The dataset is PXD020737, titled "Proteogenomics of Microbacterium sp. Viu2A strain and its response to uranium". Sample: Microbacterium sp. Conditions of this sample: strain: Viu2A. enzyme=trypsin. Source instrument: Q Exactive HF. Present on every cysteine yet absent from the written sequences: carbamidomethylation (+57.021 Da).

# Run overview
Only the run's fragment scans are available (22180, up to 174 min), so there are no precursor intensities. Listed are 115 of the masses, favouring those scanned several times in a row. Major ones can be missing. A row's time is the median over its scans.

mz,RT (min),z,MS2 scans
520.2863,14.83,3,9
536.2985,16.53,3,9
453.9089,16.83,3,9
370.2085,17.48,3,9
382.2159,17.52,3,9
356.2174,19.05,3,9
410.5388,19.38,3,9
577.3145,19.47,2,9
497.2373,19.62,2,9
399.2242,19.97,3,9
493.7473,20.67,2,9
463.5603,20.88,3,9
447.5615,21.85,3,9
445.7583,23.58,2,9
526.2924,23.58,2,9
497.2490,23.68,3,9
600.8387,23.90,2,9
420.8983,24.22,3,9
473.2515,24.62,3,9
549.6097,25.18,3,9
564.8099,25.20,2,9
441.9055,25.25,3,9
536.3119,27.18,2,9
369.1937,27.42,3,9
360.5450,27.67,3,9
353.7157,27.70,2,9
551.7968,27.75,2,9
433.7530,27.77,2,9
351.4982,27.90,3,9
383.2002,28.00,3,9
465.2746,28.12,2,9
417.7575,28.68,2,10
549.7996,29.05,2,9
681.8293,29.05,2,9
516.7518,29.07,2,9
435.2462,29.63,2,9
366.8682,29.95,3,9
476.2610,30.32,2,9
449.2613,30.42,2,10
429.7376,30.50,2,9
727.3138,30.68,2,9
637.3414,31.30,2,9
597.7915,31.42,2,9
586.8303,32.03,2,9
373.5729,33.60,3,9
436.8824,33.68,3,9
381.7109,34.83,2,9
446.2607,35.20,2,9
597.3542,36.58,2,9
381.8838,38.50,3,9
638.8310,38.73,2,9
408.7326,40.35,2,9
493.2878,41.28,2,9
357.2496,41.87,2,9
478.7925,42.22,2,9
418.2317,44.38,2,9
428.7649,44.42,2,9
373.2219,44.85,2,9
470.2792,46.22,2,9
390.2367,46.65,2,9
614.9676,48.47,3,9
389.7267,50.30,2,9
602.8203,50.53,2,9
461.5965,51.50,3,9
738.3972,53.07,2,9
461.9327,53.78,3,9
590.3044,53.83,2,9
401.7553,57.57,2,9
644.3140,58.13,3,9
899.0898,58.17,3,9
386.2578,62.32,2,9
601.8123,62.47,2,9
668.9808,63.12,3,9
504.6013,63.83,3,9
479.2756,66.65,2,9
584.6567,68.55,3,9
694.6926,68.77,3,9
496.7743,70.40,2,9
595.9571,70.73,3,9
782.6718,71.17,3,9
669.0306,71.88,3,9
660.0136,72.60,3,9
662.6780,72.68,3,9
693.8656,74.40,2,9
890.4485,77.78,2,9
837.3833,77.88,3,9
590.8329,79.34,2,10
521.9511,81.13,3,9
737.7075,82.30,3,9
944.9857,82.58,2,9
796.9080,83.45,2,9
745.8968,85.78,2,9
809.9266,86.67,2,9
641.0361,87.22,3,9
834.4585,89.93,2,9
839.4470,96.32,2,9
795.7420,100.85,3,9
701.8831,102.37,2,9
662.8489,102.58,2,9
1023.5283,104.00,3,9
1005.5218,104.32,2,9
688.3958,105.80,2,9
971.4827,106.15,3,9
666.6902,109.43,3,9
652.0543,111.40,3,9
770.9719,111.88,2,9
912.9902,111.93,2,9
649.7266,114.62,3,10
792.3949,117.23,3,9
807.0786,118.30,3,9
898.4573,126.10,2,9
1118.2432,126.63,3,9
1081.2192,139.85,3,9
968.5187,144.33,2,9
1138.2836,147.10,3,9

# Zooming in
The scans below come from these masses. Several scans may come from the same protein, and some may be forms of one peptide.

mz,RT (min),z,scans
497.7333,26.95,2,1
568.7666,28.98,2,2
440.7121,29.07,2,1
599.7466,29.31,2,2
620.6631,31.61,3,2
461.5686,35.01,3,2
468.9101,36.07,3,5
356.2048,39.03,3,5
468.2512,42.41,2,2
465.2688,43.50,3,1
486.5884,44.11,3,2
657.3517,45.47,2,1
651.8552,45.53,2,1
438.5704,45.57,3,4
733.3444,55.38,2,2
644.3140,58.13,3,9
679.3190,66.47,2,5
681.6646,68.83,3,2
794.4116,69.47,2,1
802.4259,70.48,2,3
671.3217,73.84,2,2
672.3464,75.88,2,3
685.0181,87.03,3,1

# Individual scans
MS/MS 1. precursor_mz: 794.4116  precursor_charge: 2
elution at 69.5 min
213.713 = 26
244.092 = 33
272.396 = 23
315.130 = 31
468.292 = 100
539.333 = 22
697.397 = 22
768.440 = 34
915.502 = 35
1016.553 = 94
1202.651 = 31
Peptide candidates: {"DAGAASVTFASAAPPVR": 0.99}
Protein: Amidophosphoribosyltransferase (purF, A0A4Y4B4J9, Microbacterium maritypicum)
Peak assignments:
244.092 → b(3)
315.130 → b(4)
468.292 → y(4)
539.333 → y(5)
697.397 → y(7)
768.440 → y(8)
915.502 → y(9)
1016.553 → y(10)
1202.651 → y(12)

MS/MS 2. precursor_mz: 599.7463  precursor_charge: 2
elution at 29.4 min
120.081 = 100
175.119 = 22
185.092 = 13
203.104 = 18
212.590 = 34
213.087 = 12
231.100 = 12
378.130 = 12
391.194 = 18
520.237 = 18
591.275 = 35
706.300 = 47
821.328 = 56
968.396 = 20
Peptide candidates: {"ETFDDAESER": 0.99}
Protein: Aspartate aminotransferase family protein (F6W70_04290, A0A4Y4B4I8, Microbacterium maritypicum)
Peak assignments:
120.081 → imm(F)
175.119 → y(1)
203.104 → a(2)
213.087 → b(2)-H2O
231.100 → b(2)
378.130 → int(FDD)
391.194 → y(3)
520.237 → y(4)
591.275 → y(5)
706.300 → y(6)
821.328 → y(7)
968.396 → y(8)

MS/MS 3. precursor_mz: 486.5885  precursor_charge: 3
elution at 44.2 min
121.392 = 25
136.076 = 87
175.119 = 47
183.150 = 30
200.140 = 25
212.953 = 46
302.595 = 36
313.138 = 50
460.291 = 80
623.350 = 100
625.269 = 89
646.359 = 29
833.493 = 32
Peptide candidates: {"TRHDDPLYLTAR": 0.90}
Protein: TIGR00730 family Rossman fold protein (PWF71_09855, A0AAJ5V9K5, Microbacterium maritypicum)
Peak assignments:
136.076 → imm(Y)
175.119 → y(1)
313.138 → b(5)^2
460.291 → y(4)
623.350 → y(5)
625.269 → b(5)
833.493 → y(7)

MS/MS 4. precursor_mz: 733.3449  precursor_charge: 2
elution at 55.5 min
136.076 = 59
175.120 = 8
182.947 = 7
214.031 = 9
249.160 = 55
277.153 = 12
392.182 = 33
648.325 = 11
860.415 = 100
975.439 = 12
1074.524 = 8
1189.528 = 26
Peptide candidates: {"YLDVDPDATETAR": 0.99}
Protein: Trimethylamine monooxygenase (PWF71_00465, A0AAJ5VBF2, Microbacterium maritypicum)
Peak assignments:
136.076 → imm(Y)
175.120 → y(1)
249.160 → a(2)
277.153 → b(2)
392.182 → b(3)
648.325 → y(6)
860.415 → y(8)
975.439 → y(9)
1074.524 → y(10)
1189.528 → y(11)

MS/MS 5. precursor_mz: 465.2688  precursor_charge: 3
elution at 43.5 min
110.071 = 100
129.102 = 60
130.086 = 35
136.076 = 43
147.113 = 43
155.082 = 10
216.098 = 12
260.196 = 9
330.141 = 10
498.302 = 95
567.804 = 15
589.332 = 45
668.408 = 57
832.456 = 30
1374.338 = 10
Peptide candidates: {"RLIDLGHSQNIK": 0.90}
Protein: DNA-directed RNA polymerase subunit beta' (rpoC, A0A4Y4B5L0, Microbacterium maritypicum)
Peak assignments:
110.071 → imm(H)
129.102 → y(1)-H2O
130.086 → y(1)-NH3
147.113 → y(1)
216.098 → int(SQ)
260.196 → y(2)
330.141 → int(SQN)
498.302 → b(4)
567.804 → b(10)^2
589.332 → y(5)
668.408 → b(6)

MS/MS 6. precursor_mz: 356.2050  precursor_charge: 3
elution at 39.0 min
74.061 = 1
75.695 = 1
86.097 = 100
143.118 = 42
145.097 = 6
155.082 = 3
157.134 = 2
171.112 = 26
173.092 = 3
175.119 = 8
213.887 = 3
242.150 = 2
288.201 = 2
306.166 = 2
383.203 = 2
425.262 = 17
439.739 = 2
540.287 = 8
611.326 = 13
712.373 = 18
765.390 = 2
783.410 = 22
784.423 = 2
Peptide candidates: {"IGLATADHIR": 0.99}
Protein: DNA-directed RNA polymerase subunit beta' (rpoC, A0A4Y4B5L0, Microbacterium maritypicum)
Peak assignments:
74.061 → imm(T)
86.097 → imm(L/I)
143.118 → a(2)
145.097 → int(AT-CO)
155.082 → int(AT-H2O)
171.112 → b(2)
173.092 → int(AT)
175.119 → y(1)
242.150 → int(GLA)
288.201 → y(2)
306.166 → y(5)^2
383.203 → y(7)-H2O^2
425.262 → y(3)
540.287 → y(4)
611.326 → y(5)
712.373 → y(6)
783.410 → y(7)

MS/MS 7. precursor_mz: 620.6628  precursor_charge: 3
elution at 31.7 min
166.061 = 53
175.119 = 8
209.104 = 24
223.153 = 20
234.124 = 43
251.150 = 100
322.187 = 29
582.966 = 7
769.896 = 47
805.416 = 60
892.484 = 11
Peptide candidates: {"IHASSGTTGRPTVVGYTR": 0.60}
Protein: Phenylacetate-coenzyme A ligase (MLI01_12730, A0A4Y4B3Q9, Microbacterium maritypicum), if the peptide is right
Peak assignments:
175.119 → y(1)
209.104 → int(HA)
223.153 → a(2)
251.150 → b(2)
322.187 → b(3)
582.966 → y(17)^3
769.896 → y(15)^2
805.416 → y(16)^2
892.484 → y(8)

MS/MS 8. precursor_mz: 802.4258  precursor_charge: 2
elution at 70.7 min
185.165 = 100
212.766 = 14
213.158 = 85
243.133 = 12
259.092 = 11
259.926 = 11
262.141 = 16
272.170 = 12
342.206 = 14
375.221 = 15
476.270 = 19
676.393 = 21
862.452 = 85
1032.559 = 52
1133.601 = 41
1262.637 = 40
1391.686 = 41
Peptide candidates: {"VLEETGLGETVTIDK": 0.99}
Protein: Ferrochelatase (NMQ05_09365, A0ACD4B174, Microbacterium maritypicum)
Peak assignments:
185.165 → a(2)
213.158 → b(2)
243.133 → int(LE)
259.092 → int(EE)
262.141 → y(2)
342.206 → b(3)
375.221 → y(3)
476.270 → y(4)
676.393 → y(6)
862.452 → y(8)
1032.559 → y(10)
1133.601 → y(11)
1262.637 → y(12)
1391.686 → y(13)

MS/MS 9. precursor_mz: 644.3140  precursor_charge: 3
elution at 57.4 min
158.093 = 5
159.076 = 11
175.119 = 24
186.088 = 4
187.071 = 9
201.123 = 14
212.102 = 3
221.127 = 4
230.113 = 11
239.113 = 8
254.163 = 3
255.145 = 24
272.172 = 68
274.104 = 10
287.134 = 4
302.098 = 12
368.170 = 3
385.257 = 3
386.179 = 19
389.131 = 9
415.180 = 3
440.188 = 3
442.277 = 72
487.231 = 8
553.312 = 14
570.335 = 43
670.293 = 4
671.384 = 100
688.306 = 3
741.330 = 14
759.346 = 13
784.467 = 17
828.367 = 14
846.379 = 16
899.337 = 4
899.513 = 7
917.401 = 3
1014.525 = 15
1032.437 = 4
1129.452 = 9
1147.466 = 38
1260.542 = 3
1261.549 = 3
Peptide candidates: {"TFHTGGSASADDITQGLPR": 0.99}
Protein: DNA-directed RNA polymerase subunit beta' (rpoC, A0A4Y4B5L0, Microbacterium maritypicum)
Peak assignments:
158.093 → y(1)-NH3
159.076 → int(TG)
175.119 → y(1)
186.088 → int(QG)
187.071 → int(AD)
212.102 → int(TQ-H2O)
221.127 → a(2)
230.113 → int(TQ)
239.113 → int(HT)
254.163 → y(2)-H2O
255.145 → y(2)-NH3
272.172 → y(2)
274.104 → int(SAD)
287.134 → int(TQG)
302.098 → int(ADD)
368.170 → b(3)-H2O
385.257 → y(3)
386.179 → b(3)
389.131 → int(SADD)
415.180 → int(ADDI)
442.277 → y(4)
487.231 → b(4)
553.312 → y(5)-NH3
570.335 → y(5)
670.293 → b(7)-H2O
671.384 → y(6)
688.306 → b(7)
741.330 → b(8)-H2O
759.346 → b(8)
784.467 → y(7)
828.367 → b(9)-H2O
846.379 → b(9)
917.401 → b(10)
1014.525 → y(9)
1032.437 → b(11)
1129.452 → b(12)-H2O
1147.466 → b(12)
1260.542 → b(13)
1261.549 → b(13) iso1

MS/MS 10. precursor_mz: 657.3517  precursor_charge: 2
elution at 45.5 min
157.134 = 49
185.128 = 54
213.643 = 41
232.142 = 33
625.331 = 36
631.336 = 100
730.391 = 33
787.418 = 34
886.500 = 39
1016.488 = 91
Peptide candidates: {"ALIDNGVYVHGR": 0.99}
Protein: Magnesium and cobalt transport protein CorA (NMQ05_00795, A0ACD4B5Y4, Microbacterium maritypicum)
Peak assignments:
157.134 → a(2)
185.128 → b(2)
232.142 → y(2)
631.336 → y(5)
730.391 → y(6)
787.418 → y(7)
1016.488 → y(9)

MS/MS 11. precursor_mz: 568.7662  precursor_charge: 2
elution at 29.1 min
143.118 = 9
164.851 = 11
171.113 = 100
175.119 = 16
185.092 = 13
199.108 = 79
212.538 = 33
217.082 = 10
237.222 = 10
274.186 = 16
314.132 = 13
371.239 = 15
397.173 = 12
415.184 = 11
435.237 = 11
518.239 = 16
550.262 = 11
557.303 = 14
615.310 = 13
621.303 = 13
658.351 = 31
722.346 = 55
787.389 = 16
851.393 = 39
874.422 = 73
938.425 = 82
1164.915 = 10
Peptide candidates: {"TPSETADLM[Oxidation]R": 0.99}
Protein: Succinate--CoA ligase [ADP-forming] subunit alpha (sucD, A0AAJ5VD31, Microbacterium maritypicum)
Peak assignments:
171.113 → a(2)
175.119 → y(1)
185.092 → int(PS)
199.108 → b(2)
217.082 → int(SE)
314.132 → int(PSE)
371.239 → y(3)-CH4SO
397.173 → b(4)-H2O
415.184 → b(4)
435.237 → y(3)
518.239 → y(9)^2
550.262 → y(4)
557.303 → y(5)-CH4SO
621.303 → y(5)
658.351 → y(6)-CH4SO
722.346 → y(6)
787.389 → y(7)-CH4SO
851.393 → y(7)
874.422 → y(8)-CH4SO
938.425 → y(8)

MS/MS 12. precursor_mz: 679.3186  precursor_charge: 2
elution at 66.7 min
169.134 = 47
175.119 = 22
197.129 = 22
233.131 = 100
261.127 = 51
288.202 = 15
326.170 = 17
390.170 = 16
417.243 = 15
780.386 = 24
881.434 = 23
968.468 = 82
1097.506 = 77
Peptide candidates: {"M[Oxidation]LESTTFDELR": 0.99}
Protein: DNA-directed RNA polymerase subunit beta' (rpoC, A0A4Y4B5L0, Microbacterium maritypicum)
Peak assignments:
175.119 → y(1)
197.129 → b(2)-CH4SO
233.131 → a(2)
261.127 → b(2)
288.202 → y(2)
326.170 → b(3)-CH4SO
390.170 → b(3)
417.243 → y(3)
780.386 → y(6)
881.434 → y(7)
968.468 → y(8)
1097.506 → y(9)

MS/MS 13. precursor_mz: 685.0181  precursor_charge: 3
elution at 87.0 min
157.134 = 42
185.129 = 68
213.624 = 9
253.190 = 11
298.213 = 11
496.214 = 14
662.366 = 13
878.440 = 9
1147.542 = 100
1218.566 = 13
Peptide candidates: {"LALLGETHAPGDTDLSWTR": 0.90}
Protein: Glucose-6-phosphate dehydrogenase assembly protein OpcA (NMQ05_08020, A0ACD4BA87, Microbacterium maritypicum)
Peak assignments:
157.134 → a(2)
185.129 → b(2)
298.213 → b(3)
662.366 → y(5)
878.440 → y(7)
1147.542 → y(10)

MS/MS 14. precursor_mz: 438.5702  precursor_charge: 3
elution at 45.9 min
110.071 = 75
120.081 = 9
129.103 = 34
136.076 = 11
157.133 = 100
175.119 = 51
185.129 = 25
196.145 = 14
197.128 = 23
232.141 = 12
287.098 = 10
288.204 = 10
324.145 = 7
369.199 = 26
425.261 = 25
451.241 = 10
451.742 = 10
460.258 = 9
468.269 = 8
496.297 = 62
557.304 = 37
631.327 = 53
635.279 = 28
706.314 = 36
The same neutral mass as scan 10, at another charge and at about the same time. Recurring here: scan 10's b(2), y(2) and y(5).
Peptide candidates: {"ALIDNGVYVHGR": 0.99}
Protein: Magnesium and cobalt transport protein CorA (NMQ05_00795, A0ACD4B5Y4, Microbacterium maritypicum)
Peak assignments:
110.071 → imm(H)
136.076 → imm(Y)
157.133 → a(2)
175.119 → y(1)
185.129 → b(2)
232.141 → y(2)
287.098 → int(DNG)
369.199 → y(3)
451.241 → y(8)^2
451.742 → y(8)^2 iso1
468.269 → y(4)
631.327 → y(5)

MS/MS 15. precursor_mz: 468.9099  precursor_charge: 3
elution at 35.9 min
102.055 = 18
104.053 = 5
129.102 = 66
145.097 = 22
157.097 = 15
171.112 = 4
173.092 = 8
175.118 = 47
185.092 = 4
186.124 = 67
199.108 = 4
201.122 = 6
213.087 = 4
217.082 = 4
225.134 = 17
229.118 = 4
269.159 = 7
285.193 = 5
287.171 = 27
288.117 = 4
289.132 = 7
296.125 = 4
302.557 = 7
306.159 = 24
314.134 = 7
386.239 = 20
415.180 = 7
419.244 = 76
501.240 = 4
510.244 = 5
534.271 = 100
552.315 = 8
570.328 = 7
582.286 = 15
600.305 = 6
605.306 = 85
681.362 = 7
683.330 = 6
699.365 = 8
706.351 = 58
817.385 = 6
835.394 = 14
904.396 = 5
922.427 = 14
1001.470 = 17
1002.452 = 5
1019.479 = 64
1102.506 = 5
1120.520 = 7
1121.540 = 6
Peptide candidates: {"VGKTPSETADLMR": 0.99}
Protein: Succinate--CoA ligase [ADP-forming] subunit alpha (sucD, A0AAJ5VD31, Microbacterium maritypicum)
Peak assignments:
102.055 → imm(E)
104.053 → imm(M)
129.102 → a(2)
145.097 → int(TA-CO)
157.097 → b(2)
171.112 → int(TP-CO)
173.092 → int(TA)
175.118 → y(1)
185.092 → int(PS)
186.124 → int(GK)
199.108 → int(TP)
201.122 → int(DL-CO)
217.082 → int(SE)
229.118 → int(DL)
269.159 → int(GKT-H2O)
285.193 → b(3)
287.171 → int(GKT)
288.117 → int(TAD)
289.132 → y(2)-NH3
296.125 → int(PSE-H2O)
306.159 → y(2)
314.134 → int(PSE)
386.239 → b(4)
415.180 → int(TPSE)
419.244 → y(3)
501.240 → y(9)-H2O^2
510.244 → y(9)^2
534.271 → y(4)
552.315 → b(6)-H2O
570.328 → b(6)
605.306 → y(5)
681.362 → b(7)-H2O
699.365 → b(7)
706.351 → y(6)
817.385 → y(7)-H2O
835.394 → y(7)
922.427 → y(8)
1001.470 → y(9)-H2O
1002.452 → y(9)-NH3
1019.479 → y(9)
1102.506 → y(10)-H2O
1120.520 → y(10)

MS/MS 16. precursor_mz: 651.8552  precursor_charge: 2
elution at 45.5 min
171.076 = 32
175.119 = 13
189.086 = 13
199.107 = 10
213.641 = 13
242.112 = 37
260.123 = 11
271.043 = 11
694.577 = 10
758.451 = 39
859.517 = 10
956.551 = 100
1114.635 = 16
Peptide candidates: {"STASPTGAQITLR": 0.99}
Protein: Aldose 1-epimerase family protein (PWF71_02555, A0AAJ5VC82, Microbacterium maritypicum)
Peak assignments:
171.076 → b(2)-H2O
175.119 → y(1)
189.086 → b(2)
199.107 → int(PT)
242.112 → b(3)-H2O
260.123 → b(3)
758.451 → y(7)
859.517 → y(8)
956.551 → y(9)
1114.635 → y(11)

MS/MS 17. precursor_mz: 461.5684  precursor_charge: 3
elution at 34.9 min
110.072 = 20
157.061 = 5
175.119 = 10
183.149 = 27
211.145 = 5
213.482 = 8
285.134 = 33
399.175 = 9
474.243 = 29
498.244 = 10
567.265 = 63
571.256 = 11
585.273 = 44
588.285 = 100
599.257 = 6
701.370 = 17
Peptide candidates: {"HFGGVSPINGQNR": 0.99}
Protein: Ferrochelatase (NMQ05_09365, A0ACD4B174, Microbacterium maritypicum)
Peak assignments:
110.072 → imm(H)
175.119 → y(1)
183.149 → int(PI-CO)
211.145 → int(PI)
285.134 → b(2)
399.175 → b(4)
474.243 → y(4)
498.244 → b(5)
567.265 → b(6)-H2O
571.256 → y(5)-NH3
585.273 → b(6)
588.285 → y(5)
701.370 → y(6)

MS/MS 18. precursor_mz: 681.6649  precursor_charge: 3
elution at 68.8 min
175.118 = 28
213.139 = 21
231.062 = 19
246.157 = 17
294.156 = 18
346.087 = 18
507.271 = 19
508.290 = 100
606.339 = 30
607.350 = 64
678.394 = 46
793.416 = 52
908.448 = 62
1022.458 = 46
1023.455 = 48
Peptide candidates: {"VGHVNVADDDLDDAVYVAR": 0.99}
Protein: N5-carboxyaminoimidazole ribonucleotide synthase (purK, A0AAD3X4E4, Microbacterium maritypicum)
Peak assignments:
175.118 → y(1)
231.062 → int(DD)
246.157 → y(2)
294.156 → b(3)
346.087 → int(DDD)
507.271 → b(5)
508.290 → y(4)
606.339 → b(6)
607.350 → y(5)
678.394 → y(6)
793.416 → y(7)
908.448 → y(8)
1022.458 → b(10)
1023.455 → b(10) iso1

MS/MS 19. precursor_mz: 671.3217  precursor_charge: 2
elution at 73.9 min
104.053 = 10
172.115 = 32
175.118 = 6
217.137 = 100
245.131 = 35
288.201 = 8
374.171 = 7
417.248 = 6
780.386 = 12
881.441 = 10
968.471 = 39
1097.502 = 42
Compared with scan 12, this peptide measures about 15.99 Da lighter. The peaks in common include scan 12's y(1), y(2), y(3), y(6), y(7), y(8) and y(9). Shifted by that mass: scan 12's b(2) to 245.131, b(3) to 374.171.
Peptide candidates: {"MLESTTFDELR": 0.99}
Protein: DNA-directed RNA polymerase subunit beta' (rpoC, A0A4Y4B5L0, Microbacterium maritypicum)
Peak assignments:
104.053 → imm(M)
175.118 → y(1)
217.137 → a(2)
245.131 → b(2)
288.201 → y(2)
374.171 → b(3)
417.248 → y(3)
780.386 → y(6)
881.441 → y(7)
968.471 → y(8)
1097.502 → y(9)

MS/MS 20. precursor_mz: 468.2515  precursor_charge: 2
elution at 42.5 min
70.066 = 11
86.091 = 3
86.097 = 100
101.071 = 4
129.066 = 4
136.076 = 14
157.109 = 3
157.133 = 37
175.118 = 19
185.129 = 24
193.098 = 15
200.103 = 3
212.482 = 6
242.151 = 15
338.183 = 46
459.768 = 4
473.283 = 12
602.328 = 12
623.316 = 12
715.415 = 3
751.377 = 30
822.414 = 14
Peptide candidates: {"LAGAGLDYR": 0.99}
Protein: UPF0256 protein (MLI01_14770, A0A4Y4B787, Microbacterium maritypicum)
Peak assignments:
86.097 → imm(L/I)
101.071 → int(AG-CO)
129.066 → int(AG)
136.076 → imm(Y)
157.109 → y(1)-H2O
157.133 → a(2)
175.118 → y(1)
185.129 → b(2)
200.103 → int(AGA)
242.151 → b(3)
338.183 → y(2)
623.316 → y(5)
751.377 → y(7)
822.414 → y(8)

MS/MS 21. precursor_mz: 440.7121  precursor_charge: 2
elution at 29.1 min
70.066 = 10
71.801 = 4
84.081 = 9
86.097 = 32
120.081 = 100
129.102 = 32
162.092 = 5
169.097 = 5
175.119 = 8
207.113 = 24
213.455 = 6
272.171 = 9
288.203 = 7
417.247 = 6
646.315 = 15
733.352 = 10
Peptide candidates: {"FSNDELR": 0.99}
Protein: 1,2-phenylacetyl-CoA epoxidase subunit A (paaA, A0AAJ5VD30, Microbacterium maritypicum)
Peak assignments:
86.097 → imm(L/I)
120.081 → imm(F)
175.119 → y(1)
207.113 → a(2)
288.203 → y(2)
417.247 → y(3)
646.315 → y(5)
733.352 → y(6)

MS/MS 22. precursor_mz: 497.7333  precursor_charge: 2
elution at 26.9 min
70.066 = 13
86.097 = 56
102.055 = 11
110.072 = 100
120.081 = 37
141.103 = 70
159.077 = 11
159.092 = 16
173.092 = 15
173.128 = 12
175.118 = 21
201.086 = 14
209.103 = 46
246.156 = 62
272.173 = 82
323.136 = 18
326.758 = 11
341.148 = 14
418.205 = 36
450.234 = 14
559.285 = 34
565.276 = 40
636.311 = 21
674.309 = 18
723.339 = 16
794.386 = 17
Peptide candidates: {"EAASAFGDAR": 0.99}
Protein: Pyruvate carboxylase (F6W70_10440, A0AAD3X5Q4, Microbacterium maritypicum)
Peak assignments:
102.055 → a(1)
120.081 → imm(F)
173.092 → a(2)
175.118 → y(1)
201.086 → b(2)
246.156 → y(2)
341.148 → b(4)-H2O
418.205 → y(4)
565.276 → y(5)
636.311 → y(6)
723.339 → y(7)
794.386 → y(8)

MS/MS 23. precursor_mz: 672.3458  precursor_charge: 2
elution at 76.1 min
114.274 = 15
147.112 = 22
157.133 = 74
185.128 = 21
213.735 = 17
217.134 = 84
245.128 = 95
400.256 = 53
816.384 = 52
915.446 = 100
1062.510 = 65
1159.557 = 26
Peptide candidates: {"AIPFVDEGDGPVK": 0.99}
Protein: Alpha/beta hydrolase (NMQ05_11985, A0ACD4B3A5, Microbacterium maritypicum)
Peak assignments:
147.112 → y(1)
157.133 → a(2)
185.128 → b(2)
217.134 → int(PF-CO)
245.128 → int(PF)
400.256 → y(4)
816.384 → y(8)
915.446 → y(9)
1062.510 → y(10)
1159.557 → y(11)

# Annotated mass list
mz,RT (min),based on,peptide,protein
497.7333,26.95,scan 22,EAASAFGDAR,Pyruvate carboxylase (A0AAD3X5Q4)
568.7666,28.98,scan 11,TPSETADLM[Oxidation]R,sucD
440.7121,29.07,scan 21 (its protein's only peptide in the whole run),FSNDELR,paaA (rests on one peptide)
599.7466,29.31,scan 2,ETFDDAESER,Aspartate aminotransferase family protein (A0A4Y4B4I8)
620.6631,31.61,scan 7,IHASSGTTGRPTVVGYTR (uncertain),"Phenylacetate-coenzyme A ligase (A0A4Y4B3Q9), if the peptide is right"
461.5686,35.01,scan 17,HFGGVSPINGQNR,Ferrochelatase (A0ACD4B174)
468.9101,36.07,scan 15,VGKTPSETADLMR,sucD
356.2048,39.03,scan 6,IGLATADHIR,rpoC
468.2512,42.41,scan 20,LAGAGLDYR,UPF0256 protein (A0A4Y4B787)
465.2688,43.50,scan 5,RLIDLGHSQNIK,rpoC
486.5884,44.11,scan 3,TRHDDPLYLTAR,TIGR00730 family Rossman fold protein (A0AAJ5V9K5)
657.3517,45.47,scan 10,ALIDNGVYVHGR,Magnesium and cobalt transport protein CorA (A0ACD4B5Y4)
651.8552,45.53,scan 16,STASPTGAQITLR,Aldose 1-epimerase family protein (A0AAJ5VC82)
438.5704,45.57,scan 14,ALIDNGVYVHGR,Magnesium and cobalt transport protein CorA (A0ACD4B5Y4)
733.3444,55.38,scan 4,YLDVDPDATETAR,Trimethylamine monooxygenase (A0AAJ5VBF2)
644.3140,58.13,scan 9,TFHTGGSASADDITQGLPR,rpoC
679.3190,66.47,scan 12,M[Oxidation]LESTTFDELR,rpoC
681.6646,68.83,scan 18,VGHVNVADDDLDDAVYVAR,purK
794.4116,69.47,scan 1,DAGAASVTFASAAPPVR,purF
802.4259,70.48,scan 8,VLEETGLGETVTIDK,Ferrochelatase (A0ACD4B174)
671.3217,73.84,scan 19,MLESTTFDELR,rpoC
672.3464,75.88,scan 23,AIPFVDEGDGPVK,Alpha/beta hydrolase (A0ACD4B3A5)
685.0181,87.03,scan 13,LALLGETHAPGDTDLSWTR,Glucose-6-phosphate dehydrogenase assembly protein OpcA (A0ACD4BA87)

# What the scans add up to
- Scans 5, 6, 9, 12 and 19: 4 peptides of DNA-directed RNA polymerase subunit beta' (rpoC, A0A4Y4B5L0, Microbacterium maritypicum). These scans cover residues 1-21, 459-470 and 997-1015 of its 1291 residues.
- Scans 8 and 17: 2 peptides of Ferrochelatase (NMQ05_09365, A0ACD4B174, Microbacterium maritypicum). These scans cover residues 73-85 and 154-168 of its 394 residues.
- Scans 11 and 15: 2 peptides of Succinate--CoA ligase [ADP-forming] subunit alpha (sucD, A0AAJ5VD31, Microbacterium maritypicum). These scans cover residues 282-294 of its 300 residues.